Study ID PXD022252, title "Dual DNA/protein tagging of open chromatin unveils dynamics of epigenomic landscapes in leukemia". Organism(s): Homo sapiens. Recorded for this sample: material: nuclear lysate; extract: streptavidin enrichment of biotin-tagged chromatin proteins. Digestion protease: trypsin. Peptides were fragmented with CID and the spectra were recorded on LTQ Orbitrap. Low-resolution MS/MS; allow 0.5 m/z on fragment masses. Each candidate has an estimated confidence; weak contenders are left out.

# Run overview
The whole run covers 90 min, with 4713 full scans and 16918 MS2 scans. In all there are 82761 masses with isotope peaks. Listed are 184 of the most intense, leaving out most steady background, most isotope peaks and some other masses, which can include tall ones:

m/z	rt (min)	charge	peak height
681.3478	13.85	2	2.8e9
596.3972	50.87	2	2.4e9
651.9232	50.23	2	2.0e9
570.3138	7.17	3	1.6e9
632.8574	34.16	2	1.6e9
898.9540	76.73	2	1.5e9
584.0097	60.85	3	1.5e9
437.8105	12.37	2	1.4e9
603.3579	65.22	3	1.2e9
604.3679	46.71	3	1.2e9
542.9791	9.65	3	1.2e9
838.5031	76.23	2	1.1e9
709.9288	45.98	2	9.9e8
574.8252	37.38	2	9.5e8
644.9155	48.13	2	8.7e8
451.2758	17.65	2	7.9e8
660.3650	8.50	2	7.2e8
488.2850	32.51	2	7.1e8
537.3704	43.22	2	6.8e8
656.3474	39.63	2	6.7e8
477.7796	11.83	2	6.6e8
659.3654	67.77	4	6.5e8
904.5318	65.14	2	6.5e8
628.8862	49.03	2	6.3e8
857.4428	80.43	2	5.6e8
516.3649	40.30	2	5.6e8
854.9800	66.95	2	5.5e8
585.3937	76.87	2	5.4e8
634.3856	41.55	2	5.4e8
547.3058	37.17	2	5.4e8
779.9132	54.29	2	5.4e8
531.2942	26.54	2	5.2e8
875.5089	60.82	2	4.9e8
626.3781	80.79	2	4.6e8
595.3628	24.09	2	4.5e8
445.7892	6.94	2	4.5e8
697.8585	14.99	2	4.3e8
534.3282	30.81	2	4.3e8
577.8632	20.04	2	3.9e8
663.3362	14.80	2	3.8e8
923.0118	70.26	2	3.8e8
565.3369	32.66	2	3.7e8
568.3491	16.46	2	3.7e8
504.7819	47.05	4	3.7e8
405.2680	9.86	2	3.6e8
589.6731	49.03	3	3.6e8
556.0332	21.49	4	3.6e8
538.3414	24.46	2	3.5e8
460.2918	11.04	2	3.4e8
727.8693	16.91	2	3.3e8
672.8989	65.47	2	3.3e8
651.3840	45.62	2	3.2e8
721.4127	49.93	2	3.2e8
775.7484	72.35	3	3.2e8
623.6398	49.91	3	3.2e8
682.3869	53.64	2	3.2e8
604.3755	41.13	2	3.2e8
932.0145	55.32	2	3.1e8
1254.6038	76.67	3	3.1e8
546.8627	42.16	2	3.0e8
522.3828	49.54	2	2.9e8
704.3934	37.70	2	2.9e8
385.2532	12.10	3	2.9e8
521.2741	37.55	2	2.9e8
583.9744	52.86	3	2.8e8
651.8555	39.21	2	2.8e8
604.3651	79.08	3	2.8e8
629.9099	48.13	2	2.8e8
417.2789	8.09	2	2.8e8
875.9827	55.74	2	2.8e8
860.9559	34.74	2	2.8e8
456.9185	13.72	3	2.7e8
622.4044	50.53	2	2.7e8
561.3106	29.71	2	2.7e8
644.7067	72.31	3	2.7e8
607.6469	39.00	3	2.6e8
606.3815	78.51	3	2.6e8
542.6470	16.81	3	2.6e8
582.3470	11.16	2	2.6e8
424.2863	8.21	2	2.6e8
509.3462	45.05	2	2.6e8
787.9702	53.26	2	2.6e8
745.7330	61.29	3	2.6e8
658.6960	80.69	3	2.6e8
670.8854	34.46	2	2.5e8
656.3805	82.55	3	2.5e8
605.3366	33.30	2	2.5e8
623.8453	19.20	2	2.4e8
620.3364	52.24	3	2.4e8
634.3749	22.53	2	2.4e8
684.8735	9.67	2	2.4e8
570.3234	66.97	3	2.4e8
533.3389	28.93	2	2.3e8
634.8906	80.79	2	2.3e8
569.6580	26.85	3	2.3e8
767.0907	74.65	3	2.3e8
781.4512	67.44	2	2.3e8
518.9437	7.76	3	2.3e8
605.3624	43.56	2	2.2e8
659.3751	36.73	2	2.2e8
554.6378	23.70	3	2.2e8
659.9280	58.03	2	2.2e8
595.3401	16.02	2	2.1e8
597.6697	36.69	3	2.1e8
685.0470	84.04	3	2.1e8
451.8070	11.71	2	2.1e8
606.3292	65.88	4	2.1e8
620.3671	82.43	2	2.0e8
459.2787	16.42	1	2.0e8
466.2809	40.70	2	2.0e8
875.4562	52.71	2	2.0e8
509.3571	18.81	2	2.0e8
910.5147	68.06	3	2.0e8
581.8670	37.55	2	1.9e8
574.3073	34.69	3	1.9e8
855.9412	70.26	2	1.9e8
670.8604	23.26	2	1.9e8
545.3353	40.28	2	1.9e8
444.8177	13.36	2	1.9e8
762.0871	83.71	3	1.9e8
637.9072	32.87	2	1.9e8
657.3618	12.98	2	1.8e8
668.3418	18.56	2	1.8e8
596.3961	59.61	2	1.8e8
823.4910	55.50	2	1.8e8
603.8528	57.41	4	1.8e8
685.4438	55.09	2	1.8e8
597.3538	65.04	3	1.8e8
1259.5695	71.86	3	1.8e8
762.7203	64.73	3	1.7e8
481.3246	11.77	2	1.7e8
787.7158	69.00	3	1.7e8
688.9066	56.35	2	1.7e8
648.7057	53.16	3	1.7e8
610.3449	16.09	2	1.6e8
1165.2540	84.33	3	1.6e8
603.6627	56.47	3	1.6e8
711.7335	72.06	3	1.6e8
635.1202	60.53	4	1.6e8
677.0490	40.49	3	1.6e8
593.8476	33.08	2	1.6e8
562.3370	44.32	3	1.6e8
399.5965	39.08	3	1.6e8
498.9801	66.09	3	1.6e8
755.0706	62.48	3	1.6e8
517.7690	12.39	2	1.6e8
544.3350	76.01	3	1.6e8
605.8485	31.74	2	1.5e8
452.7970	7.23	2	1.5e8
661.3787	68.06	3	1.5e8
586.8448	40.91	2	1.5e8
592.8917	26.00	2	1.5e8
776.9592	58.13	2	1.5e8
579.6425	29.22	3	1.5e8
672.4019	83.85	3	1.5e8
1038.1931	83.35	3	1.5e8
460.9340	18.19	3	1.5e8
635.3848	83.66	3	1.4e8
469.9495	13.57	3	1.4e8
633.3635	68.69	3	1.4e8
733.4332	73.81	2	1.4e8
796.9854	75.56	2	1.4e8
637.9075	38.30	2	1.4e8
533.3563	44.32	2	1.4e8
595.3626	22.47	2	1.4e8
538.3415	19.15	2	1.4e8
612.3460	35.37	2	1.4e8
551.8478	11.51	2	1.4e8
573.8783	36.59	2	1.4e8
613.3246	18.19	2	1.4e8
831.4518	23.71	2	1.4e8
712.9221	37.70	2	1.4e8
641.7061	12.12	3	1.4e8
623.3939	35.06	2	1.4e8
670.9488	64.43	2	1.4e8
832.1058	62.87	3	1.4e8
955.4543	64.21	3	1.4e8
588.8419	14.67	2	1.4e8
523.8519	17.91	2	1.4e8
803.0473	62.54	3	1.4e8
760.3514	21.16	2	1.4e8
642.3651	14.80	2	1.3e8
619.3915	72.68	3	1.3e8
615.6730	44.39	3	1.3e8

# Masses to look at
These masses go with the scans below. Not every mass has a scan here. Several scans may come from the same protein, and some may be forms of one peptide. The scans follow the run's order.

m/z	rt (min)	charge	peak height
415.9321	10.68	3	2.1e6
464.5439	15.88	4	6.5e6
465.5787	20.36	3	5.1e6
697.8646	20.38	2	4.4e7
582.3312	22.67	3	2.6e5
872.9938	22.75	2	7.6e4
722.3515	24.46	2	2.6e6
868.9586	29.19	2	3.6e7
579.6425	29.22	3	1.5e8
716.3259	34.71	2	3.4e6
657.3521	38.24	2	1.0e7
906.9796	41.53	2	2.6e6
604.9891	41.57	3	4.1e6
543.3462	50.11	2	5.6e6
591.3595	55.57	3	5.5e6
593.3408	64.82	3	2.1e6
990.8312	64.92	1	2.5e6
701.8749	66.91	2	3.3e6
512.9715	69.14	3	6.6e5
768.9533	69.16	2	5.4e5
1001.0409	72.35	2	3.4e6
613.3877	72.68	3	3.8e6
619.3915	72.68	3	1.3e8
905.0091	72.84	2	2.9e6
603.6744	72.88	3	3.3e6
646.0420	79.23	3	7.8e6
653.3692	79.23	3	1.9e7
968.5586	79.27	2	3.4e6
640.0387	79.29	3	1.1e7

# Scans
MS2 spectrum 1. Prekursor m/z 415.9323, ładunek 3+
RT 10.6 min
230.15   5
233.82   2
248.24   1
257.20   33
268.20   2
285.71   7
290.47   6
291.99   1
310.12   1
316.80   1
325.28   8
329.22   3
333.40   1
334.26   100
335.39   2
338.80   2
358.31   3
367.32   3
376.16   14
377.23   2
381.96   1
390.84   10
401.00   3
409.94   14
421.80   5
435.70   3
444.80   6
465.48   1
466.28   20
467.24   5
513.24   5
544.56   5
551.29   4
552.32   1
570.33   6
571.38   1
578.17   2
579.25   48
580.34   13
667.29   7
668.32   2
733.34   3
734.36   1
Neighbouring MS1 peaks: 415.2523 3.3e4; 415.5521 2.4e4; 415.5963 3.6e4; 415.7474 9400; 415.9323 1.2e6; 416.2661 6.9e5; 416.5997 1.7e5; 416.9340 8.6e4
Identified fragments: 376.16: y1 +K[TMT6plex], 513.24: y2 +H, 257.20: y2++, 570.33: y3 +G, 285.71: y3++, 667.29: y4 +P, 334.26: y4++, 390.84: y5++ +L, 329.22: b1 +[TMT6plex]-V, 466.28: b2 +H, 579.25: b3 +L, 733.34: b5 +PG, 367.32: b5++, 435.70: b6++ +H, 325.28: y4-H2O++, 551.29: a3, 409.94: p-H2O+++, 377.23: y1 13C, 467.24: b2 13C, 571.38: y3 13C, 580.34: b3 13C, 668.32: y4 13C, 734.36: b5 13C
Leading candidate: [TMT6plex]-VHLPGHK[TMT6plex]
Probability: 0.99
Close rivals: none in contention
From: YLP motif-containing protein 1 (YLPM1, P49750)

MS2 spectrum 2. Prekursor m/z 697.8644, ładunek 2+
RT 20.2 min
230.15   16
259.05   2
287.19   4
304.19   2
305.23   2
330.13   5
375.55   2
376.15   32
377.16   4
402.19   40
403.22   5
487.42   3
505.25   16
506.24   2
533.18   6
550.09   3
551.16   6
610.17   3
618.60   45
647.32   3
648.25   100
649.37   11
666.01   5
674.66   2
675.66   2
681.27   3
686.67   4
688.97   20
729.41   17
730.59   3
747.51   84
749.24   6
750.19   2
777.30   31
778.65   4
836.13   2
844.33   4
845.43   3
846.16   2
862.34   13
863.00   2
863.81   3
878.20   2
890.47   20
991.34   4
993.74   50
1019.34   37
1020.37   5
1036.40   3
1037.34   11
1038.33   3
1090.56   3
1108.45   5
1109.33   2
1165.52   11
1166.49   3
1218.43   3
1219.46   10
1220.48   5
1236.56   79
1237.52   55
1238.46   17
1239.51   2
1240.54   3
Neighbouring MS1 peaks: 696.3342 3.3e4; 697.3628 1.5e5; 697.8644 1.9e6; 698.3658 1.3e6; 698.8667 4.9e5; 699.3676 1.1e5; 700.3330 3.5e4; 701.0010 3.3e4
Identified fragments: 376.15: y1 +K[TMT6plex], 618.60: y3 +LE, 747.51: y4 +E, 862.34: y5 +D, 993.74: y6 +M, 1108.45: y7 +D, 287.19: b1 +[TMT6plex]-G, 402.19: b2 +D, 533.18: b3 +M, 648.25: b4 +D, 777.30: b5 +E, 890.47: b6 +L, 1019.34: b7 +E, 487.42: y2-H2O, 729.41: y4-H2O, 844.33: y5-H2O, 1090.56: y7-H2O, 749.24: a5, 991.34: a7, 505.25: y2 or a3, 688.97: p-H2O++, 377.16: y1 13C, 403.22: b2 13C, 649.37: b4 13C, 730.59: y4-H2O 13C, 1020.37: b7 13C, 1109.33: y7 13C
Leading candidate: [TMT6plex]-GDMDELEK[TMT6plex]
Probability: 0.99
Close rivals: none in contention
From: Structural maintenance of chromosomes protein 1A (SMC1A, Q14683)

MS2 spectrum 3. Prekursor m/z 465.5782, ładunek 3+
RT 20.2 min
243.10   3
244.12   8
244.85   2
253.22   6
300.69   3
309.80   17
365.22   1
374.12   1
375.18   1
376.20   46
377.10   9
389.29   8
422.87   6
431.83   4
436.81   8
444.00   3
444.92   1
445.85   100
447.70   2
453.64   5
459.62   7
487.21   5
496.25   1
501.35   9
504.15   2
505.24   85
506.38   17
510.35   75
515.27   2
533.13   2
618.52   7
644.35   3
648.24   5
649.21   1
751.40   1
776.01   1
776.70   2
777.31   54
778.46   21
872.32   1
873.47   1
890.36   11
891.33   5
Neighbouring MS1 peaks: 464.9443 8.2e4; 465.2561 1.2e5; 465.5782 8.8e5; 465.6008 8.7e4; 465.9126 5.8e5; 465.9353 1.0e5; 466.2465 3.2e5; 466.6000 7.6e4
The same neutral mass as scan 2, at another charge and at about the same time. Shared peaks include scan 2's b3, b4, b5, b6 and y1.
Identified fragments: 376.20: y1 +K[TMT6plex], 505.24: y2 +E, 253.22: y2++, 309.80: y3++ +L, 431.83: y5++ +DE, 533.13: b3 +[TMT6plex]-GDM, 648.24: b4 +D, 777.31: b5 +E, 389.29: b5++, 890.36: b6 +L, 445.85: b6++, 510.35: b7++ +E, 487.21: y2-H2O, 422.87: y5-H2O++, 515.27: b3-H2O, 436.81: b6-H2O++, 501.35: b7-H2O++, 459.62: p-H2O+++, 377.10: y1 13C, 506.38: y2 13C, 649.21: b4 13C, 778.46: b5 13C, 891.33: b6 13C
Leading candidate: [TMT6plex]-GDMDELEK[TMT6plex]
Probability: 0.99
Close rivals: none in contention
From: Structural maintenance of chromosomes protein 1A (SMC1A, Q14683)

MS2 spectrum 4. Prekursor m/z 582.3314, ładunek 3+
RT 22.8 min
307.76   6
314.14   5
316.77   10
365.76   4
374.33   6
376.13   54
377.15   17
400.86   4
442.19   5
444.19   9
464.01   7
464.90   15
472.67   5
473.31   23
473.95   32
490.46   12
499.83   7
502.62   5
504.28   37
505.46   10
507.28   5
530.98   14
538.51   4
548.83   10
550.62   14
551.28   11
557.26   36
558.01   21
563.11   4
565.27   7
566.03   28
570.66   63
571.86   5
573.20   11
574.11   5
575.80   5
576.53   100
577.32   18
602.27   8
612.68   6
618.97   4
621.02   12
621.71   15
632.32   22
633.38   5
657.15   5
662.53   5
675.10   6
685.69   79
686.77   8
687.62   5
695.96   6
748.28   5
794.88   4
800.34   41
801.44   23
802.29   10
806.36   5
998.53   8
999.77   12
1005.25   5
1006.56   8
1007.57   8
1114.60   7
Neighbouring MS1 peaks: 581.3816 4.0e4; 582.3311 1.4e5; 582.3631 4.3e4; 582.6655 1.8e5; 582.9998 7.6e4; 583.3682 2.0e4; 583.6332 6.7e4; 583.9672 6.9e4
Identified fragments: 376.13: y1 +K[TMT6plex], 504.28: y2 +Q, 632.32: y3 +Q, 316.77: y3++, 374.33: y4++ +D, 473.31: y6++ +PT, 530.98: y7++ +N[Deamidated], 444.19: b2 +[TMT6plex]-TI, 800.34: b5 +IQN[Deamidated], 998.53: b7 +PT, 499.83: b7++, 621.71: b9++ +DQ, 685.69: b10++ +Q, 557.26: b3 or b8++, 576.53: p-H2O+++, 377.15: y1 13C, 505.46: y2 13C, 633.38: y3 13C, 801.44: b5 13C
Leading candidate: [TMT6plex]-TIIQN[Deamidated]PTDQQK[TMT6plex]
Probability: 0.85
Close rivals: [TMT6plex]-TIIQ[Deamidated]NPTDQQK[TMT6plex] (0.10)
These differ only in where the modification sits.
From: Proliferation-associated protein 2G4 (PA2G4, Q9UQ80)

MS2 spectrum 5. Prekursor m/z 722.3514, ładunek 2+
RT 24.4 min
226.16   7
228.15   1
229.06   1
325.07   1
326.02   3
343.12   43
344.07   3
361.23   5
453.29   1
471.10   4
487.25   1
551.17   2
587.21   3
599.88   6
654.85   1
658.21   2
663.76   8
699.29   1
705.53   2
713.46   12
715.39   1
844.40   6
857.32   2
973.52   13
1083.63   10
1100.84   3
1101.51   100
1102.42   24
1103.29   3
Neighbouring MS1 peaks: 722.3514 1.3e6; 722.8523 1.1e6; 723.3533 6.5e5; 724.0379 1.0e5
Identified fragments: 343.12: y3 +PQV, 471.10: y4 +Q, 857.32: y8, 361.23: b1 +[TMT6plex]-M, 587.21: b3 +PE, 658.21: b4 +A, 844.40: b6 +GE, 973.52: b7 +E, 1101.51: b8 +Q, 325.07: y3-H2O, 326.02: y3-NH3, 1083.63: y10 or b8-H2O, 713.46: p-H2O++, 1102.42: b8 13C
Leading candidate: [TMT6plex]-MPEAGEEQPQV
Probability: 0.99
Close rivals: none in contention
From: X antigen family member 1 (XAGE1A, Q9HD64)

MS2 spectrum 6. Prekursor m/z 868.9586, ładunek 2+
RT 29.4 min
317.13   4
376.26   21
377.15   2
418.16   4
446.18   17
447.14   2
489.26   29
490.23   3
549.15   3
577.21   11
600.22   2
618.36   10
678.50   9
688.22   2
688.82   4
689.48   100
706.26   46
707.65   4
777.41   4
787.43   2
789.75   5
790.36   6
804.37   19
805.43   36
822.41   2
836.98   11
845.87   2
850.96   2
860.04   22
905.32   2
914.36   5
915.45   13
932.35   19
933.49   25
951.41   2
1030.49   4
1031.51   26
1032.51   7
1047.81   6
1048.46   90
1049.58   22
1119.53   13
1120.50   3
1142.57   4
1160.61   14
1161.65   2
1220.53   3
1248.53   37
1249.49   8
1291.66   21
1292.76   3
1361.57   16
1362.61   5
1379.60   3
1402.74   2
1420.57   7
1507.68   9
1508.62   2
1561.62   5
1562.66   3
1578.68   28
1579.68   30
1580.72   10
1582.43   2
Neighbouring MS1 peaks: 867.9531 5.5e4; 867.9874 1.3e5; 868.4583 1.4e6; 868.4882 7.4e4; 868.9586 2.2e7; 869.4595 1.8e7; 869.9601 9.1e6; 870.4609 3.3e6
Identified fragments: 376.26: y1 +K[TMT6plex], 489.26: y2 +L, 618.36: y3 +E, 689.48: y4 +A, 804.37: y5 +D, 932.35: y6 +Q, 1031.51: y7 +V, 1160.61: y8 +E, 1291.66: y9 +M, 1420.57: y10 +E, 317.13: b1 +[TMT6plex]-S, 446.18: b2 +E, 577.21: b3 +M, 706.26: b4 +E, 805.43: b5 +V, 933.49: b6 +Q, 1048.46: b7 +D, 1119.53: b8 +A, 1248.53: b9 +E, 1361.57: b10 +L, 1142.57: y8-H2O, 1402.74: y10-H2O, 688.22: b4-H2O, 1030.49: b7-H2O, 418.16: a2, 549.15: a3, 777.41: a5, 1220.53: a9, 915.45: b6-H2O or y6-NH3, 860.04: p-H2O++, 377.15: y1 13C, 447.14: b2 13C, 490.23: y2 13C, 1032.51: y7 13C, 1049.58: b7 13C, 1120.50: b8 13C, 1161.65: y8 13C, 1249.49: b9 13C, 1292.76: y9 13C, 1362.61: b10 13C
Leading candidate: [TMT6plex]-SEMEVQDAELK[TMT6plex]
Probability: 0.99
Close rivals: none in contention
From: Proliferation-associated protein 2G4 (PA2G4, Q9UQ80)

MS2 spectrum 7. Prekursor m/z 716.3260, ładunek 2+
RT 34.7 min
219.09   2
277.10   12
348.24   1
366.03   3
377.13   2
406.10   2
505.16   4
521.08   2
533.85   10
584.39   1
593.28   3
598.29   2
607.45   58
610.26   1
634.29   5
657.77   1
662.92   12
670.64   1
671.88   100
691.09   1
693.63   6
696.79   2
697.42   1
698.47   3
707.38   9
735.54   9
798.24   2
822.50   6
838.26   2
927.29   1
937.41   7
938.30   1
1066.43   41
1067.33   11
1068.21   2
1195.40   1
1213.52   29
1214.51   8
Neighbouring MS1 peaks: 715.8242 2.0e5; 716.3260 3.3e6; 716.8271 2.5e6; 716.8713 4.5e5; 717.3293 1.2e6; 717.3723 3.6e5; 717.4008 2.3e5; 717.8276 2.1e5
Identified fragments: 219.09: y2 +EA, 366.03: y3 +F, 798.24: y7, 505.16: b2 +[TMT6plex]-FQ, 634.29: b3 +E, 822.50: b5 +TS, 937.41: b6 +D, 1066.43: b7 +E, 1213.52: b8 +F, 938.30: b6 13C, 1067.33: b7 13C, 1214.51: b8 13C
Leading candidate: [TMT6plex]-FQETSDEFEA
Probability: 0.99
Close rivals: none in contention
From: Structural maintenance of chromosomes protein 1A (SMC1A, Q14683)

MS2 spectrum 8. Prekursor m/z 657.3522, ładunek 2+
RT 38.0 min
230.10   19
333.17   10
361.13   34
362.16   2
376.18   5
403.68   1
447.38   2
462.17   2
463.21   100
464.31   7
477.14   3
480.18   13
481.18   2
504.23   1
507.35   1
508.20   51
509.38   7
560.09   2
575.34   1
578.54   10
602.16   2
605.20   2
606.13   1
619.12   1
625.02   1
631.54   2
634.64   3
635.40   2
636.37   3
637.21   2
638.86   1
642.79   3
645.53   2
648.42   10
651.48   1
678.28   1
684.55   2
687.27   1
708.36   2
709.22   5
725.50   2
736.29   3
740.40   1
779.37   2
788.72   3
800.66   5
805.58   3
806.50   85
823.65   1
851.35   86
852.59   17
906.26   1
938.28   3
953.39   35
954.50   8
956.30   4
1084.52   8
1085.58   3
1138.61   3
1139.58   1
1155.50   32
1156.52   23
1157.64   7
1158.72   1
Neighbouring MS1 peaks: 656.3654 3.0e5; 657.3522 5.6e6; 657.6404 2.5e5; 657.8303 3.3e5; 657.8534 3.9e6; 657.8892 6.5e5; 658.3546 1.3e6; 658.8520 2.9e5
Identified fragments: 376.18: y1 +K[TMT6plex], 463.21: y2 +S, 709.22: y4 +MD, 806.50: y5 +P, 953.39: y6 +F, 477.14: y6++, 361.13: b1 +[TMT6plex]-M, 508.20: b2 +F, 605.20: b3 +P, 736.29: b4 +M, 851.35: b5 +D, 938.28: b6 +S, 333.17: a1, 480.18: a2, 648.42: p-H2O++, 362.16: b1 13C, 464.31: y2 13C, 509.38: b2 13C, 954.50: y6 13C
Leading candidate: [TMT6plex]-MFPMDSK[TMT6plex]
Probability: 0.99
Close rivals: none in contention
From: Nuclear receptor corepressor 1 (NCOR1, O75376)

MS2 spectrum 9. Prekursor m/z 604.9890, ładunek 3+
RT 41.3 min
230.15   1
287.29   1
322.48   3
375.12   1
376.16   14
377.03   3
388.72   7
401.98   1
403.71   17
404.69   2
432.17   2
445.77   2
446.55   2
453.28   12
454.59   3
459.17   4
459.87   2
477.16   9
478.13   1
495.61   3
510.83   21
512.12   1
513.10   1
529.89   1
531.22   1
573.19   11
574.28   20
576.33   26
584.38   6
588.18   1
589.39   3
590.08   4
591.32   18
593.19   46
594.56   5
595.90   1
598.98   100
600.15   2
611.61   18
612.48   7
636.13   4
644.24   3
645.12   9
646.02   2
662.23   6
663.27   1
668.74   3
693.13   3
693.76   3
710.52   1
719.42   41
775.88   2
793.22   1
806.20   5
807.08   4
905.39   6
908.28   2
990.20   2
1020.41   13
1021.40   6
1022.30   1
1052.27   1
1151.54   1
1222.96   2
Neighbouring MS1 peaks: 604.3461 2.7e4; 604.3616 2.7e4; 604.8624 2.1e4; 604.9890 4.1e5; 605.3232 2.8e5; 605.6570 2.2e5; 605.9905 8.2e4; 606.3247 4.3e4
Identified fragments: 376.16: y1 +K[TMT6plex], 477.16: y2 +T, 591.32: y3 +N, 662.23: y4 +A, 908.28: y6 +DM, 454.59: y6++, 693.13: b4, 806.20: b5 +I, 403.71: b5++, 905.39: b6 +V, 453.28: b6++, 1020.41: b7 +D, 510.83: b7++, 576.33: b8++ +M, 611.61: b9++ +A, 668.74: b10++ +N, 719.42: b11++ +T, 459.17: y2-H2O, 573.19: y3-H2O, 574.28: y3-NH3, 644.24: y4-H2O, 445.77: y6-H2O++, 598.98: p-H2O+++, 377.03: y1 13C, 478.13: y2 13C, 663.27: y4 13C, 1021.40: b7 13C
Leading candidate: [TMT6plex]-GDQYIVDMANTK[TMT6plex]
Probability: 0.99
Close rivals: none in contention
From: WD repeat-containing protein 70 (WDR70, Q9NW82)

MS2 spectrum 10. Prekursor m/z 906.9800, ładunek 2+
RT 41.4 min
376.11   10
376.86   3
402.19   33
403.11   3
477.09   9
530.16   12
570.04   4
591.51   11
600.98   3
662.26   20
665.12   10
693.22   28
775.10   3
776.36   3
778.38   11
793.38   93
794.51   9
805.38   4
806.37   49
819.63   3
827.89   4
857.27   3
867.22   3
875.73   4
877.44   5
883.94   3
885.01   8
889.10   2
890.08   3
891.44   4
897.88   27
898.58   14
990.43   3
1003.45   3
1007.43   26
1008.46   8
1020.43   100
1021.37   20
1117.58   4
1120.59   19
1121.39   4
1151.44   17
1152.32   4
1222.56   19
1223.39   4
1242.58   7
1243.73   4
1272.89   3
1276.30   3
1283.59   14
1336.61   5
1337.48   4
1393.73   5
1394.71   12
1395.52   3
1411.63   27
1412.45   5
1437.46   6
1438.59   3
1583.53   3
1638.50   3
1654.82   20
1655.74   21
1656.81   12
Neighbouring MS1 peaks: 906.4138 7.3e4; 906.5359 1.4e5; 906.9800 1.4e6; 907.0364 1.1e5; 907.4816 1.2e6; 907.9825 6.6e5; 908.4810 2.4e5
Same neutral mass as scan 9, at another charge and at about the same time. Shared peaks include scan 9's b4, b5, b7, y1, y2 and y4.
Identified fragments: 376.11: y1 +K[TMT6plex], 477.09: y2 +T, 662.26: y4 +AN, 793.38: y5 +M, 1007.43: y7 +VD, 1120.59: y8 +I, 1283.59: y9 +Y, 1411.63: y10 +Q, 402.19: b2 +[TMT6plex]-GD, 530.16: b3 +Q, 693.22: b4 +Y, 806.37: b5 +I, 1020.43: b7 +VD, 1151.44: b8 +M, 1222.56: b9 +A, 1336.61: b10 +N, 1437.46: b11 +T, 776.36: y5-NH3, 891.44: y6-NH3, 990.43: y7-NH3, 1393.73: y10-H2O, 1394.71: y10-NH3, 1003.45: b7-NH3, 665.12: a4, 778.38: a5, 877.44: a6, 897.88: p-H2O++, 403.11: b2 13C, 794.51: y5 13C, 1008.46: y7 13C, 1021.37: b7 13C, 1121.39: y8 13C, 1152.32: b8 13C, 1223.39: b9 13C, 1337.48: b10 13C, 1395.52: y10-NH3 13C, 1412.45: y10 13C, 1438.59: b11 13C
Leading candidate: [TMT6plex]-GDQYIVDMANTK[TMT6plex]
Probability: 0.99
Close rivals: none in contention
From: WD repeat-containing protein 70 (WDR70, Q9NW82)

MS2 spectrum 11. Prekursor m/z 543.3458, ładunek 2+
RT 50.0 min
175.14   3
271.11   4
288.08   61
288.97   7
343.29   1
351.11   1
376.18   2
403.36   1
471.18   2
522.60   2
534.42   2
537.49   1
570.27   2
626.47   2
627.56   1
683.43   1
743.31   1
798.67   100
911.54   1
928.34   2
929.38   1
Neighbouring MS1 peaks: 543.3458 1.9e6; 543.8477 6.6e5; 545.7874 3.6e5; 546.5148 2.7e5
Identified fragments: 175.14: y1 +R, 288.08: y2 +L, 683.43: b4, 798.67: b5 +D, 911.54: b6 +L, 271.11: y2-NH3
Leading candidate: [TMT6plex]-LQVLDLR
Probability: 0.50
Close rivals: [TMT6plex]-LQVIDIR (0.50)
The I/L forms fit the peaks equally well.
From: PRAME family member 10 (PRAMEF10, O60809) (or a close relative)

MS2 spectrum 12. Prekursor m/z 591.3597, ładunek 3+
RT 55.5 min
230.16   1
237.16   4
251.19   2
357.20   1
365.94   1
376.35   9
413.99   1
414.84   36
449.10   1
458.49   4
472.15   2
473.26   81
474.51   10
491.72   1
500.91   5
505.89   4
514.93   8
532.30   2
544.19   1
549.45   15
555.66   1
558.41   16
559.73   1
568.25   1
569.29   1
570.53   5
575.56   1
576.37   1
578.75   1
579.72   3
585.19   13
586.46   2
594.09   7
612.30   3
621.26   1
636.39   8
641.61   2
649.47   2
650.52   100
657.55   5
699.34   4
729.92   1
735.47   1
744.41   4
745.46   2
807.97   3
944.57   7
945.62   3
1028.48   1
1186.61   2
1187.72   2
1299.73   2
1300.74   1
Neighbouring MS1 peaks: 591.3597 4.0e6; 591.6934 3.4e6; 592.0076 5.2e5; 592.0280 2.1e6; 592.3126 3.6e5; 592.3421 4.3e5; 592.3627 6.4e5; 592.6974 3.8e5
Identified fragments: 376.35: y1 +K[TMT6plex], 237.16: y2++ +P, 586.46: y3 +L, 657.55: y4 +A, 744.41: y5 +S, 944.57: y7 +SL, 579.72: y9++ +VD, 636.39: y10++ +I, 414.84: b5++, 458.49: b6++ +S, 514.93: b7++ +L, 558.41: b8++ +S, 1186.61: b9 +A, 594.09: b9++, 1299.73: b10 +L, 650.52: b10++, 699.34: b11++ +P, 505.89: b7-H2O++, 549.45: b8-H2O++, 473.26: y2 or a2, 745.46: y5 13C, 945.62: y7 13C, 1187.72: b9 13C, 1300.74: b10 13C
Leading candidate: [TMT6plex]-RDIVDSLSALPK[TMT6plex]
Probability: 0.99
Close rivals: none in contention
From: Nuclear RNA export factor 2 (NXF2, Q9GZY0)

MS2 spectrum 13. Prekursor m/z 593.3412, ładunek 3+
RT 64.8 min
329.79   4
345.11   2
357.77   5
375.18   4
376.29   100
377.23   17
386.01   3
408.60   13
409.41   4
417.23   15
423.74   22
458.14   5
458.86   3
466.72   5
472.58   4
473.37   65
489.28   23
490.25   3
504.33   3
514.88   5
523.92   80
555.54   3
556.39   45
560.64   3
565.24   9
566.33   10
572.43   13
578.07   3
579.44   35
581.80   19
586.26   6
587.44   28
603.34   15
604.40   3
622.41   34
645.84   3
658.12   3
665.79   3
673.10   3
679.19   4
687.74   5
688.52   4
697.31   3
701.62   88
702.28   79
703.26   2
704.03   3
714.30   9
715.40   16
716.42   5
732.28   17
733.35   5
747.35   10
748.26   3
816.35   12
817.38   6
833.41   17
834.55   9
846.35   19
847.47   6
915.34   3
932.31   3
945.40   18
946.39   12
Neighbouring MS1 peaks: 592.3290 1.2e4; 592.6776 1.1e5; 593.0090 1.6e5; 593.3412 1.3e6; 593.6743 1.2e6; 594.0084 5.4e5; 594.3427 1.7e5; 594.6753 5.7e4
Identified fragments: 376.29: y1 +K[TMT6plex], 489.28: y2 +L, 603.34: y3 +N, 732.28: y4 +E, 466.72: y6++ +LS, 846.35: b5, 423.74: b5++, 523.92: b7++ +LS, 701.62: b10++ +ENL, 714.30: y4-H2O, 715.40: y4-NH3, 579.44: b8-H2O++, 377.23: y1 13C, 490.25: y2 13C, 716.42: y4-NH3 13C, 733.35: y4 13C, 847.47: b5 13C
Leading candidate: [TMT6plex]-QM[Oxidation]VLELSENLK[TMT6plex]
Probability: 0.99
Close rivals: none in contention
From: CMP-N-acetylneuraminate-beta-galactosamide-alpha-2,3-sialyltransferase 1 (ST3GAL1, Q11201)

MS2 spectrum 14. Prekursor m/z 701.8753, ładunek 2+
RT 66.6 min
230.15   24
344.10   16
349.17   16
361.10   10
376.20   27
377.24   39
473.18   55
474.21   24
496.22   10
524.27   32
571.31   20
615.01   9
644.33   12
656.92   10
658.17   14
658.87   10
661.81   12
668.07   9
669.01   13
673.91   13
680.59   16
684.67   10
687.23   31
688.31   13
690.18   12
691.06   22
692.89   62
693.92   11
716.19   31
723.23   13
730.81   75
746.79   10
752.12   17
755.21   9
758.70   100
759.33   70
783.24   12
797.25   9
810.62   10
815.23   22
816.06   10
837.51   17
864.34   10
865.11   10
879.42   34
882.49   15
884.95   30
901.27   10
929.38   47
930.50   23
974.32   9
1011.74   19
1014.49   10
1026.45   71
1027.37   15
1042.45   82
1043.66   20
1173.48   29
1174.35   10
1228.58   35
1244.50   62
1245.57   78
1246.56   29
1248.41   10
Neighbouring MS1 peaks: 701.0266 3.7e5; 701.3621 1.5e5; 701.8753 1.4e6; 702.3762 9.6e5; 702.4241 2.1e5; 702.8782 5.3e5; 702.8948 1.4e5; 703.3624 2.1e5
Identified fragments: 361.10: y2 +WR, 474.21: y3 +I, 716.19: y5 +QN, 879.42: y6 +Y, 1026.45: y7 +F, 377.24: b1 +[TMT6plex]-F, 524.27: b2 +F, 687.23: b3 +Y, 815.23: b4 +Q, 929.38: b5 +N, 1042.45: b6 +I, 1228.58: b7 +W, 344.10: y2-NH3, 349.17: a1, 496.22: a2, 1014.49: a6, 692.89: p-H2O++, 688.31: b3 13C, 816.06: b4 13C, 930.50: b5 13C, 1027.37: y7 13C
Leading candidate: [TMT6plex]-FFYQNIWR
Probability: 0.99
Close rivals: none in contention
From: SHC SH2 domain-binding protein 1 (SHCBP1, Q8NEM2)

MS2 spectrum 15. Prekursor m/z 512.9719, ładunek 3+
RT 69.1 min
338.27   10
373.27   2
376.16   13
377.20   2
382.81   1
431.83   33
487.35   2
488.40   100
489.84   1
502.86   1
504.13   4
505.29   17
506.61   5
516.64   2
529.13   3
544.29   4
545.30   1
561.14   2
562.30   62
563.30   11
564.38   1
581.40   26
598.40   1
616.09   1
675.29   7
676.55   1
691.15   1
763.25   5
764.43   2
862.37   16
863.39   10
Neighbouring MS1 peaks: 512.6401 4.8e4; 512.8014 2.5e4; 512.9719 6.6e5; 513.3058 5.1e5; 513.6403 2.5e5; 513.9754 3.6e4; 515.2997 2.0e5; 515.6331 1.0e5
Identified fragments: 376.16: y1 +K[TMT6plex], 505.29: y2 +E, 562.30: y3 +G, 675.29: y4 +L, 338.27: y4++, 529.13: b3 +[TMT6plex]-DAI, 763.25: b5 +SF, 862.37: b6 +V, 431.83: b6++, 488.40: b7++ +L, 581.40: b9++ +GE, 544.29: y3-H2O, 377.20: y1 13C, 545.30: y3-H2O 13C, 563.30: y3 13C, 764.43: b5 13C, 863.39: b6 13C
Leading candidate: [TMT6plex]-DAISFVLGEK[TMT6plex]
Probability: 0.99
Close rivals: none in contention
From: Structural maintenance of chromosomes protein 1A (SMC1A, Q14683)

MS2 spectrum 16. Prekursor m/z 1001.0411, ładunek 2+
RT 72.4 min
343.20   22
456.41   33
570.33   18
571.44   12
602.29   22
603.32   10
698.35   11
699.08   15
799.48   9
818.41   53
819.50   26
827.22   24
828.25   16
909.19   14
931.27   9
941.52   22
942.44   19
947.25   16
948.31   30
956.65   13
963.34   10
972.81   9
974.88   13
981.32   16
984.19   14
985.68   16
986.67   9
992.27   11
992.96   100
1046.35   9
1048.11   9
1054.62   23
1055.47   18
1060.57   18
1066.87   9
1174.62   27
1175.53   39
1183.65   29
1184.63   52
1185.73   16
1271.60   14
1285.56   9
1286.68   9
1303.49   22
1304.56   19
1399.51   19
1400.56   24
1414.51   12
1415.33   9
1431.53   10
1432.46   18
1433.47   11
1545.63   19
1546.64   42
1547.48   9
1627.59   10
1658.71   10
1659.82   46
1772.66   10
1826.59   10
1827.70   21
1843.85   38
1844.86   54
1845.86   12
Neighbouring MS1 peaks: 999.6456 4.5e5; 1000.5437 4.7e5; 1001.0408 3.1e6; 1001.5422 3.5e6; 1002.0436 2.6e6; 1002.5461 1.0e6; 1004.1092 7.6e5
Identified fragments: 602.29: y5, 818.41: y7 +SE, 1060.57: y9 +IE, 1174.62: y10 +N, 1303.49: y11 +E, 1431.53: y12 +Q, 1545.63: y13 +N, 1658.71: y14 +L, 343.20: b1 +[TMT6plex]-L, 456.41: b2 +L, 570.33: b3 +N, 698.35: b4 +Q, 941.52: b6 +EN, 1054.62: b7 +I, 1183.65: b8 +E, 1285.56: y11-H2O, 799.48: a5, 992.27: p-H2O++, 992.96: p-NH3++, 603.32: y5 13C, 819.50: y7 13C, 1055.47: b7 13C, 1304.56: y11 13C
Leading candidate: [TMT6plex]-LLNQENIESELNSLR
Probability: 0.99
Close rivals: none in contention
From: Centromere-associated protein E (CENPE, Q02224)

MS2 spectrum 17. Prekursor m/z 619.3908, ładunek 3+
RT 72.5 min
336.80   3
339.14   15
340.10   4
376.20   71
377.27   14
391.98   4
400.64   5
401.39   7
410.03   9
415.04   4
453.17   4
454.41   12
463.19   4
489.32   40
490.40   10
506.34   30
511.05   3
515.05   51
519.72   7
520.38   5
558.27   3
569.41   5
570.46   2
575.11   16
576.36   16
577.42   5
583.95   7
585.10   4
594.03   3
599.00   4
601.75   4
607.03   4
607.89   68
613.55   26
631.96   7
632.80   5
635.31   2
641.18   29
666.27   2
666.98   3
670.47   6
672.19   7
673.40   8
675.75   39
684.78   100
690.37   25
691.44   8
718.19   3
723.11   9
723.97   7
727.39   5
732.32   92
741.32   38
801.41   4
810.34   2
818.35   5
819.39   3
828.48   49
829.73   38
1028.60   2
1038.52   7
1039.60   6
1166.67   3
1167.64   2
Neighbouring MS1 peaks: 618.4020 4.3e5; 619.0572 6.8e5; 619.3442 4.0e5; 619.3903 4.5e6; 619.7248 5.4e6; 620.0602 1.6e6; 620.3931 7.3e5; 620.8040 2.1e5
Identified fragments: 376.20: y1 +K[TMT6plex], 489.32: y2 +L, 576.36: y3 +S, 690.37: y4 +N, 818.35: y5 +Q, 410.03: y5++, 1028.60: y7 +PL, 515.05: y7++, 594.03: y9++ +GT, 569.41: b3 +[TMT6plex]-LLI, 670.47: b4 +T, 727.39: b5 +G, 828.48: b6 +T, 1166.67: b9 +PLQ, 583.95: b9++, 641.18: b10++ +N, 684.78: b11++ +S, 741.32: b12++ +L, 673.40: y4-NH3, 801.41: y5-NH3, 454.41: b7-H2O++, 575.11: b9-H2O++, 613.55: p-H2O+++, 377.27: y1 13C, 490.40: y2 13C, 570.46: b3 13C, 577.42: y3 13C, 691.44: y4 13C, 819.39: y5 13C, 1167.64: b9 13C
Leading candidate: [TMT6plex]-LLITGTPLQNSLK[TMT6plex]
Probability: 0.99
Close rivals: none in contention
From: Chromodomain-helicase-DNA-binding protein 1 (CHD1, O14646) (or a close relative)

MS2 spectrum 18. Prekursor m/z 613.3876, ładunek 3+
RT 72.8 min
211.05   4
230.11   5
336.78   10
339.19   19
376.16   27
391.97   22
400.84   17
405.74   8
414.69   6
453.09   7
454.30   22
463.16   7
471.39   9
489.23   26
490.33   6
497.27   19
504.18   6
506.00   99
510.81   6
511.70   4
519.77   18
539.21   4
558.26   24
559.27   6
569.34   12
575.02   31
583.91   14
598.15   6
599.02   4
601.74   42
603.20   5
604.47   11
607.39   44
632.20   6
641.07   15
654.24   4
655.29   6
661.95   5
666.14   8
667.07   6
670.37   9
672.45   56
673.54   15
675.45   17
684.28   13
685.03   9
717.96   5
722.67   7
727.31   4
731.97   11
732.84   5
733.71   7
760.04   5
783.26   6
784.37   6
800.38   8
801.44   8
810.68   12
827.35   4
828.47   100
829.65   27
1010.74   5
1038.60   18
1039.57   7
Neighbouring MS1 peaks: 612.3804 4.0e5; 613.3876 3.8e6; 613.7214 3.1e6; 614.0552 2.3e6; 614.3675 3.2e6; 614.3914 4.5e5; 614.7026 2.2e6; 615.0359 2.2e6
Relative to scan 17, this peptide measures about 18.01 Da lighter. Recurring here: scan 17's b3, b4, b5, b6, b9++, b10++, y1 and y2. Shifted by that mass, divided by the ion's charge: scan 17's b11++ to 675.45, b12++ to 731.97, y3 to 558.26, y4 to 672.45, y5 to 800.38.
Identified fragments: 376.16: y1 +K[TMT6plex], 489.23: y2 +L, 558.26: y3 +S[Dehydrated], 672.45: y4 +N, 336.78: y4++, 800.38: y5 +Q, 400.84: y5++, 506.00: y7++ +PL, 569.34: b3 +[TMT6plex]-LLI, 670.37: b4 +T, 727.31: b5 +G, 828.47: b6 +T, 414.69: b6++, 463.16: b7++ +P, 1038.60: b8 +L, 519.77: b8++, 583.91: b9++ +Q, 641.07: b10++ +N, 675.45: b11++ +S[Dehydrated], 731.97: b12++ +L, 655.29: y4-NH3, 405.74: b6-H2O++, 454.30: b7-H2O++, 510.81: b8-H2O++, 575.02: b9-H2O++, 497.27: y7-NH3++ or y7-H2O++, 607.39: p-H2O+++, 490.33: y2 13C, 559.27: y3 13C, 673.54: y4 13C, 829.65: b6 13C, 1039.57: b8 13C
Leading candidate: [TMT6plex]-LLITGTPLQNS[Dehydrated]LK[TMT6plex]
Probability: 0.90
Close rivals: none in contention
From: Chromodomain-helicase-DNA-binding protein 1 (CHD1, O14646) (or a close relative)

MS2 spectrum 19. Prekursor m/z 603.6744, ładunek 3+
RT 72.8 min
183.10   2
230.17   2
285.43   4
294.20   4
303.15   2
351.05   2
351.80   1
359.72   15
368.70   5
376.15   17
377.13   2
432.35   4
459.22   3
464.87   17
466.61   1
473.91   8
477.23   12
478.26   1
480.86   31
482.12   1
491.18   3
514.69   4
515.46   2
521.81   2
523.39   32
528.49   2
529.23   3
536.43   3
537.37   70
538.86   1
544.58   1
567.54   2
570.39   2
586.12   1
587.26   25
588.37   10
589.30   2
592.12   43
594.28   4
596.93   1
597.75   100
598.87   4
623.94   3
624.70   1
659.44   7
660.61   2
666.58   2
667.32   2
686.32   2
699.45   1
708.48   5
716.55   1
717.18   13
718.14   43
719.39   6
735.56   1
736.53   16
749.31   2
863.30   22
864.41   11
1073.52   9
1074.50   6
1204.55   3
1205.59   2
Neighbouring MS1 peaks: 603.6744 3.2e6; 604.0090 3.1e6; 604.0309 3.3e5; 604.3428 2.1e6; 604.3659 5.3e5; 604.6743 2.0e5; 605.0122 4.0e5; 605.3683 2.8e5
Identified fragments: 376.15: y1 +K[TMT6plex], 477.23: y2 +T, 736.53: y4 +MQ, 368.70: y4++, 473.91: y6++ +PI, 749.31: b4, 863.30: b5 +N, 432.35: b5++, 480.86: b6++ +P, 1073.52: b7 +I, 537.37: b7++, 1204.55: b8 +M, 667.32: b9++ +Q, 717.18: b10++ +T, 459.22: y2-H2O, 587.26: y3-H2O, 719.39: y4-NH3, 464.87: y6-H2O++, 708.48: b10-H2O++, 597.75: p-H2O+++, 377.13: y1 13C, 478.26: y2 13C, 588.37: y3-H2O 13C, 864.41: b5 13C, 1074.50: b7 13C, 1205.59: b8 13C
Leading candidate: [TMT6plex]-VWSFNPIMQTK[TMT6plex]
Probability: 0.99
Close rivals: none in contention
From: WD repeat-containing protein 91 (WDR91, A4D1P6)

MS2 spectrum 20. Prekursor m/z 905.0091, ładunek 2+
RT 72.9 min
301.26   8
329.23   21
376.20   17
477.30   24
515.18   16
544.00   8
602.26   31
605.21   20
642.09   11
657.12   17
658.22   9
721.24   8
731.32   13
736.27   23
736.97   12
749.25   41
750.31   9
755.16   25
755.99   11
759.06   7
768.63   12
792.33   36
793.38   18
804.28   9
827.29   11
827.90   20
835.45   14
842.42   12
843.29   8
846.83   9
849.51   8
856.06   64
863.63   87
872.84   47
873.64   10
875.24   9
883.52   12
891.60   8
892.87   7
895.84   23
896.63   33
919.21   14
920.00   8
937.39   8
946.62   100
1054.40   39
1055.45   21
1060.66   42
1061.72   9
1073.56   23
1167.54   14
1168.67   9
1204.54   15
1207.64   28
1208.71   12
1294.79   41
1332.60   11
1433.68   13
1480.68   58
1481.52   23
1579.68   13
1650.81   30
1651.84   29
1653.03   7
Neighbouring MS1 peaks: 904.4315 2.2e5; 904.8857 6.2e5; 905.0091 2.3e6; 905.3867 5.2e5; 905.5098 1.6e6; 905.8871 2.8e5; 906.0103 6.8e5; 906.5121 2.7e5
Same neutral mass as scan 19, in a different charge state and at about the same time. The peaks in common include that scan's b4, b5, b7, b8, y1, y2 and y4.
Identified fragments: 376.20: y1 +K[TMT6plex], 477.30: y2 +T, 605.21: y3 +Q, 736.27: y4 +M, 849.51: y5 +I, 946.62: y6 +P, 1060.66: y7 +N, 1207.64: y8 +F, 1294.79: y9 +S, 1480.68: y10 +W, 329.23: b1 +[TMT6plex]-V, 515.18: b2 +W, 602.26: b3 +S, 749.25: b4 +F, 863.63: b5 +N, 1073.56: b7 +PI, 1204.54: b8 +M, 1332.60: b9 +Q, 1433.68: b10 +T, 731.32: b4-H2O, 301.26: a1, 721.24: a4, 835.45: a5, 895.84: p-H2O++, 750.31: b4 13C, 1061.72: y7 13C, 1208.71: y8 13C, 1481.52: y10 13C
Leading candidate: [TMT6plex]-VWSFNPIMQTK[TMT6plex]
Probability: 0.99
Close rivals: none in contention
From: WD repeat-containing protein 91 (WDR91, A4D1P6)

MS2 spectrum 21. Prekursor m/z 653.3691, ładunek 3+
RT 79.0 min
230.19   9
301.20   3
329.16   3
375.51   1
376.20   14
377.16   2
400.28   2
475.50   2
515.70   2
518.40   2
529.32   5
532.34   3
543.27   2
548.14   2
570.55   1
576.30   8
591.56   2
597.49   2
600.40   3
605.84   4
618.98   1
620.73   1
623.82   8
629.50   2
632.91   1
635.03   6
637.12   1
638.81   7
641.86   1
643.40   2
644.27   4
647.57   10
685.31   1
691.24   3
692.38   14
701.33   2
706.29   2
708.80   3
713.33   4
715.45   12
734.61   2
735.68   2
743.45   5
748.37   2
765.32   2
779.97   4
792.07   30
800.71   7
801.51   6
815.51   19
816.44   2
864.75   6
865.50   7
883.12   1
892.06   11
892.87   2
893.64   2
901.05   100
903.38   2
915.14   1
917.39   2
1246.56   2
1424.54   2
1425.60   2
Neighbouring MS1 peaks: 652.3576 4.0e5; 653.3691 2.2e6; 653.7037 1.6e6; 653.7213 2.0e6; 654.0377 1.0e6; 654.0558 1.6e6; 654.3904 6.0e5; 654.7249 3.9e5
Identified fragments: none made
Leading candidate: no peptide assigned

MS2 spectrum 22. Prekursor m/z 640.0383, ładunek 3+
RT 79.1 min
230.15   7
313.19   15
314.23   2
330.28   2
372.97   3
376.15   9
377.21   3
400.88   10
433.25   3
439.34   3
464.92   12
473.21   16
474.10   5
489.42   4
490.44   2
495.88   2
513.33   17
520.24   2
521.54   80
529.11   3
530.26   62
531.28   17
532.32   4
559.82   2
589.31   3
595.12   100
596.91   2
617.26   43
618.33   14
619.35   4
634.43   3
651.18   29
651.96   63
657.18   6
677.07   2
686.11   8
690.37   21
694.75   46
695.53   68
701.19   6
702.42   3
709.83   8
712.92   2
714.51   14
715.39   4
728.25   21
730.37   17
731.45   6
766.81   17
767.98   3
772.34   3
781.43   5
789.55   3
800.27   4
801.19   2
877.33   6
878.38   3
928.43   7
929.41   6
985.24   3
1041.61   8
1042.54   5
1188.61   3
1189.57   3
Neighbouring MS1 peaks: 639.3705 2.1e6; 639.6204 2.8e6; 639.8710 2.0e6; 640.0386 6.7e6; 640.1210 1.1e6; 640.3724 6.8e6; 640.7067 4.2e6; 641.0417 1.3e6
Identified fragments: 376.15: y1 +K[TMT6plex], 473.21: y2 +D[Dehydrated], 530.26: y3 +G, 617.26: y4 +S, 730.37: y5 +I, 877.33: y6 +F, 495.88: y7++ +L, 559.82: y8++ +Q, 695.53: y11++ +TAV, 400.88: b6++, 928.43: b7 +Q, 464.92: b7++, 1041.61: b8 +L, 521.54: b8++, 1188.61: b9 +F, 595.12: b9++, 651.18: b10++ +I, 694.75: b11++ +S, 714.51: b12-H2O++, 474.10: y2 13C, 531.28: y3 13C, 618.33: y4 13C, 731.45: y5 13C, 878.38: y6 13C, 1042.54: b8 13C, 1189.57: b9 13C
Leading candidate: [TMT6plex]-VAETAVQLFISGD[Dehydrated]K[TMT6plex]
Probability: 0.85
Close rivals: none in contention
From: Eukaryotic peptide chain release factor subunit 1 (ETF1, P62495)

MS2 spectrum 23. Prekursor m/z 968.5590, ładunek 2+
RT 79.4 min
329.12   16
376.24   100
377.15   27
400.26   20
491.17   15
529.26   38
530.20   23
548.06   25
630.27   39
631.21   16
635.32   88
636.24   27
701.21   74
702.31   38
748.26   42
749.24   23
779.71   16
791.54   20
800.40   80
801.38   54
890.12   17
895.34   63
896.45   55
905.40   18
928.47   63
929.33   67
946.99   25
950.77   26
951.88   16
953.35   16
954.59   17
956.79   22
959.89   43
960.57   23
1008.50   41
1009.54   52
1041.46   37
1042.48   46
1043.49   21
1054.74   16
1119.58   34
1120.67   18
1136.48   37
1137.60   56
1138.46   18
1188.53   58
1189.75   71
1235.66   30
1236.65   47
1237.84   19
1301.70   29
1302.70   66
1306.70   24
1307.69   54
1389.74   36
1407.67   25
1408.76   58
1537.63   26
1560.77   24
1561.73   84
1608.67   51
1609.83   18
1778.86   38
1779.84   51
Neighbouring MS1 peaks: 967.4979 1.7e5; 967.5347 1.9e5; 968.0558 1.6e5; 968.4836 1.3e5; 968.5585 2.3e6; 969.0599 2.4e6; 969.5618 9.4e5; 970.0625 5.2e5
Relative to scan 22, the neutral mass is about 18.01 Da heavier. The peaks in common include scan 22's b7, b8, b9 and y1. Moved by the same mass: that scan's y2 to 491.17, y4 to 635.32, y5 to 748.26, y6 to 895.34.
Identified fragments: 376.24: y1 +K[TMT6plex], 491.17: y2 +D, 635.32: y4 +SG, 748.26: y5 +I, 895.34: y6 +F, 1008.50: y7 +L, 1136.48: y8 +Q, 1235.66: y9 +V, 1306.70: y10 +A, 1407.67: y11 +T, 329.12: b1 +[TMT6plex]-V, 400.26: b2 +A, 529.26: b3 +E, 630.27: b4 +T, 701.21: b5 +A, 800.40: b6 +V, 928.47: b7 +Q, 1041.46: b8 +L, 1188.53: b9 +F, 1301.70: b10 +I, 1560.77: b13 +SGD, 377.15: y1 13C, 631.21: b4 13C, 636.24: y4 13C, 702.31: b5 13C, 749.24: y5 13C, 801.38: b6 13C
Leading candidate: [TMT6plex]-VAETAVQLFISGDK[TMT6plex]
Probability: 0.99
Close rivals: none in contention
From: Eukaryotic peptide chain release factor subunit 1 (ETF1, P62495)

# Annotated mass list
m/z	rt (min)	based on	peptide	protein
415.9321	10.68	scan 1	[TMT6plex]-VHLPGHK[TMT6plex]	YLPM1
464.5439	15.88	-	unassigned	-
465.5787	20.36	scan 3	[TMT6plex]-GDMDELEK[TMT6plex]	SMC1A
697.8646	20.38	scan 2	[TMT6plex]-GDMDELEK[TMT6plex]	SMC1A
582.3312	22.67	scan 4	[TMT6plex]-TIIQN[Deamidated]PTDQQK[TMT6plex] (site uncertain)	PA2G4
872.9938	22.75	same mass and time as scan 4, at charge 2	[TMT6plex]-TIIQN[Deamidated]PTDQQK[TMT6plex] (site uncertain)	PA2G4
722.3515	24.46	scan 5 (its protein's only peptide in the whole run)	[TMT6plex]-MPEAGEEQPQV	XAGE1A (rests on one peptide)
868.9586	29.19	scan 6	[TMT6plex]-SEMEVQDAELK[TMT6plex]	PA2G4
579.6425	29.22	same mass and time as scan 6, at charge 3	[TMT6plex]-SEMEVQDAELK[TMT6plex]	PA2G4
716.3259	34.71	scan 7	[TMT6plex]-FQETSDEFEA	SMC1A
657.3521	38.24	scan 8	[TMT6plex]-MFPMDSK[TMT6plex]	NCOR1
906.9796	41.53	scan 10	[TMT6plex]-GDQYIVDMANTK[TMT6plex]	WDR70
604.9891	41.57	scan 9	[TMT6plex]-GDQYIVDMANTK[TMT6plex]	WDR70
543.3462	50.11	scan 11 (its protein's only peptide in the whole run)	[TMT6plex]-LQVLDLR (I or L uncertain)	PRAMEF10 (or a close relative) (rests on one peptide)
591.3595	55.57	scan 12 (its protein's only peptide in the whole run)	[TMT6plex]-RDIVDSLSALPK[TMT6plex]	NXF2 (rests on one peptide)
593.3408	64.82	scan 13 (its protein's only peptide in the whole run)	[TMT6plex]-QM[Oxidation]VLELSENLK[TMT6plex]	ST3GAL1 (rests on one peptide)
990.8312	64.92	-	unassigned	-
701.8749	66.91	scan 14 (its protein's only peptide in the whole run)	[TMT6plex]-FFYQNIWR	SHCBP1 (rests on one peptide)
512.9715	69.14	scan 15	[TMT6plex]-DAISFVLGEK[TMT6plex]	SMC1A
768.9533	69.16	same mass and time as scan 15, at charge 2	[TMT6plex]-DAISFVLGEK[TMT6plex]	SMC1A
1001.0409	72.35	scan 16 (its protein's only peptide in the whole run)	[TMT6plex]-LLNQENIESELNSLR	CENPE (rests on one peptide)
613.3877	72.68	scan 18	[TMT6plex]-LLITGTPLQNS[Dehydrated]LK[TMT6plex]	CHD1 (or a close relative)
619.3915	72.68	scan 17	[TMT6plex]-LLITGTPLQNSLK[TMT6plex]	CHD1 (or a close relative)
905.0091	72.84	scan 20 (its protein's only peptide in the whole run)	[TMT6plex]-VWSFNPIMQTK[TMT6plex]	WDR91 (rests on one peptide)
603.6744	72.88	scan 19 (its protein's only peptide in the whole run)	[TMT6plex]-VWSFNPIMQTK[TMT6plex]	WDR91 (rests on one peptide)
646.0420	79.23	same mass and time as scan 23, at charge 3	[TMT6plex]-VAETAVQLFISGDK[TMT6plex]	ETF1
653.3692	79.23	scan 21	unassigned	-
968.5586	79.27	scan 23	[TMT6plex]-VAETAVQLFISGDK[TMT6plex]	ETF1
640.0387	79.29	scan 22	[TMT6plex]-VAETAVQLFISGD[Dehydrated]K[TMT6plex]	ETF1

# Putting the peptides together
- Scans 2, 3, 7 and 15: 3 peptides of Structural maintenance of chromosomes protein 1A (SMC1A, Q14683). These scans cover residues 43-52, 331-338 and 1038-1047 of its 1233 residues.
- Scans 4 and 6: 2 peptides of Proliferation-associated protein 2G4 (PA2G4, Q9UQ80). These scans cover residues 200-210 and 345-355 of its 394 residues.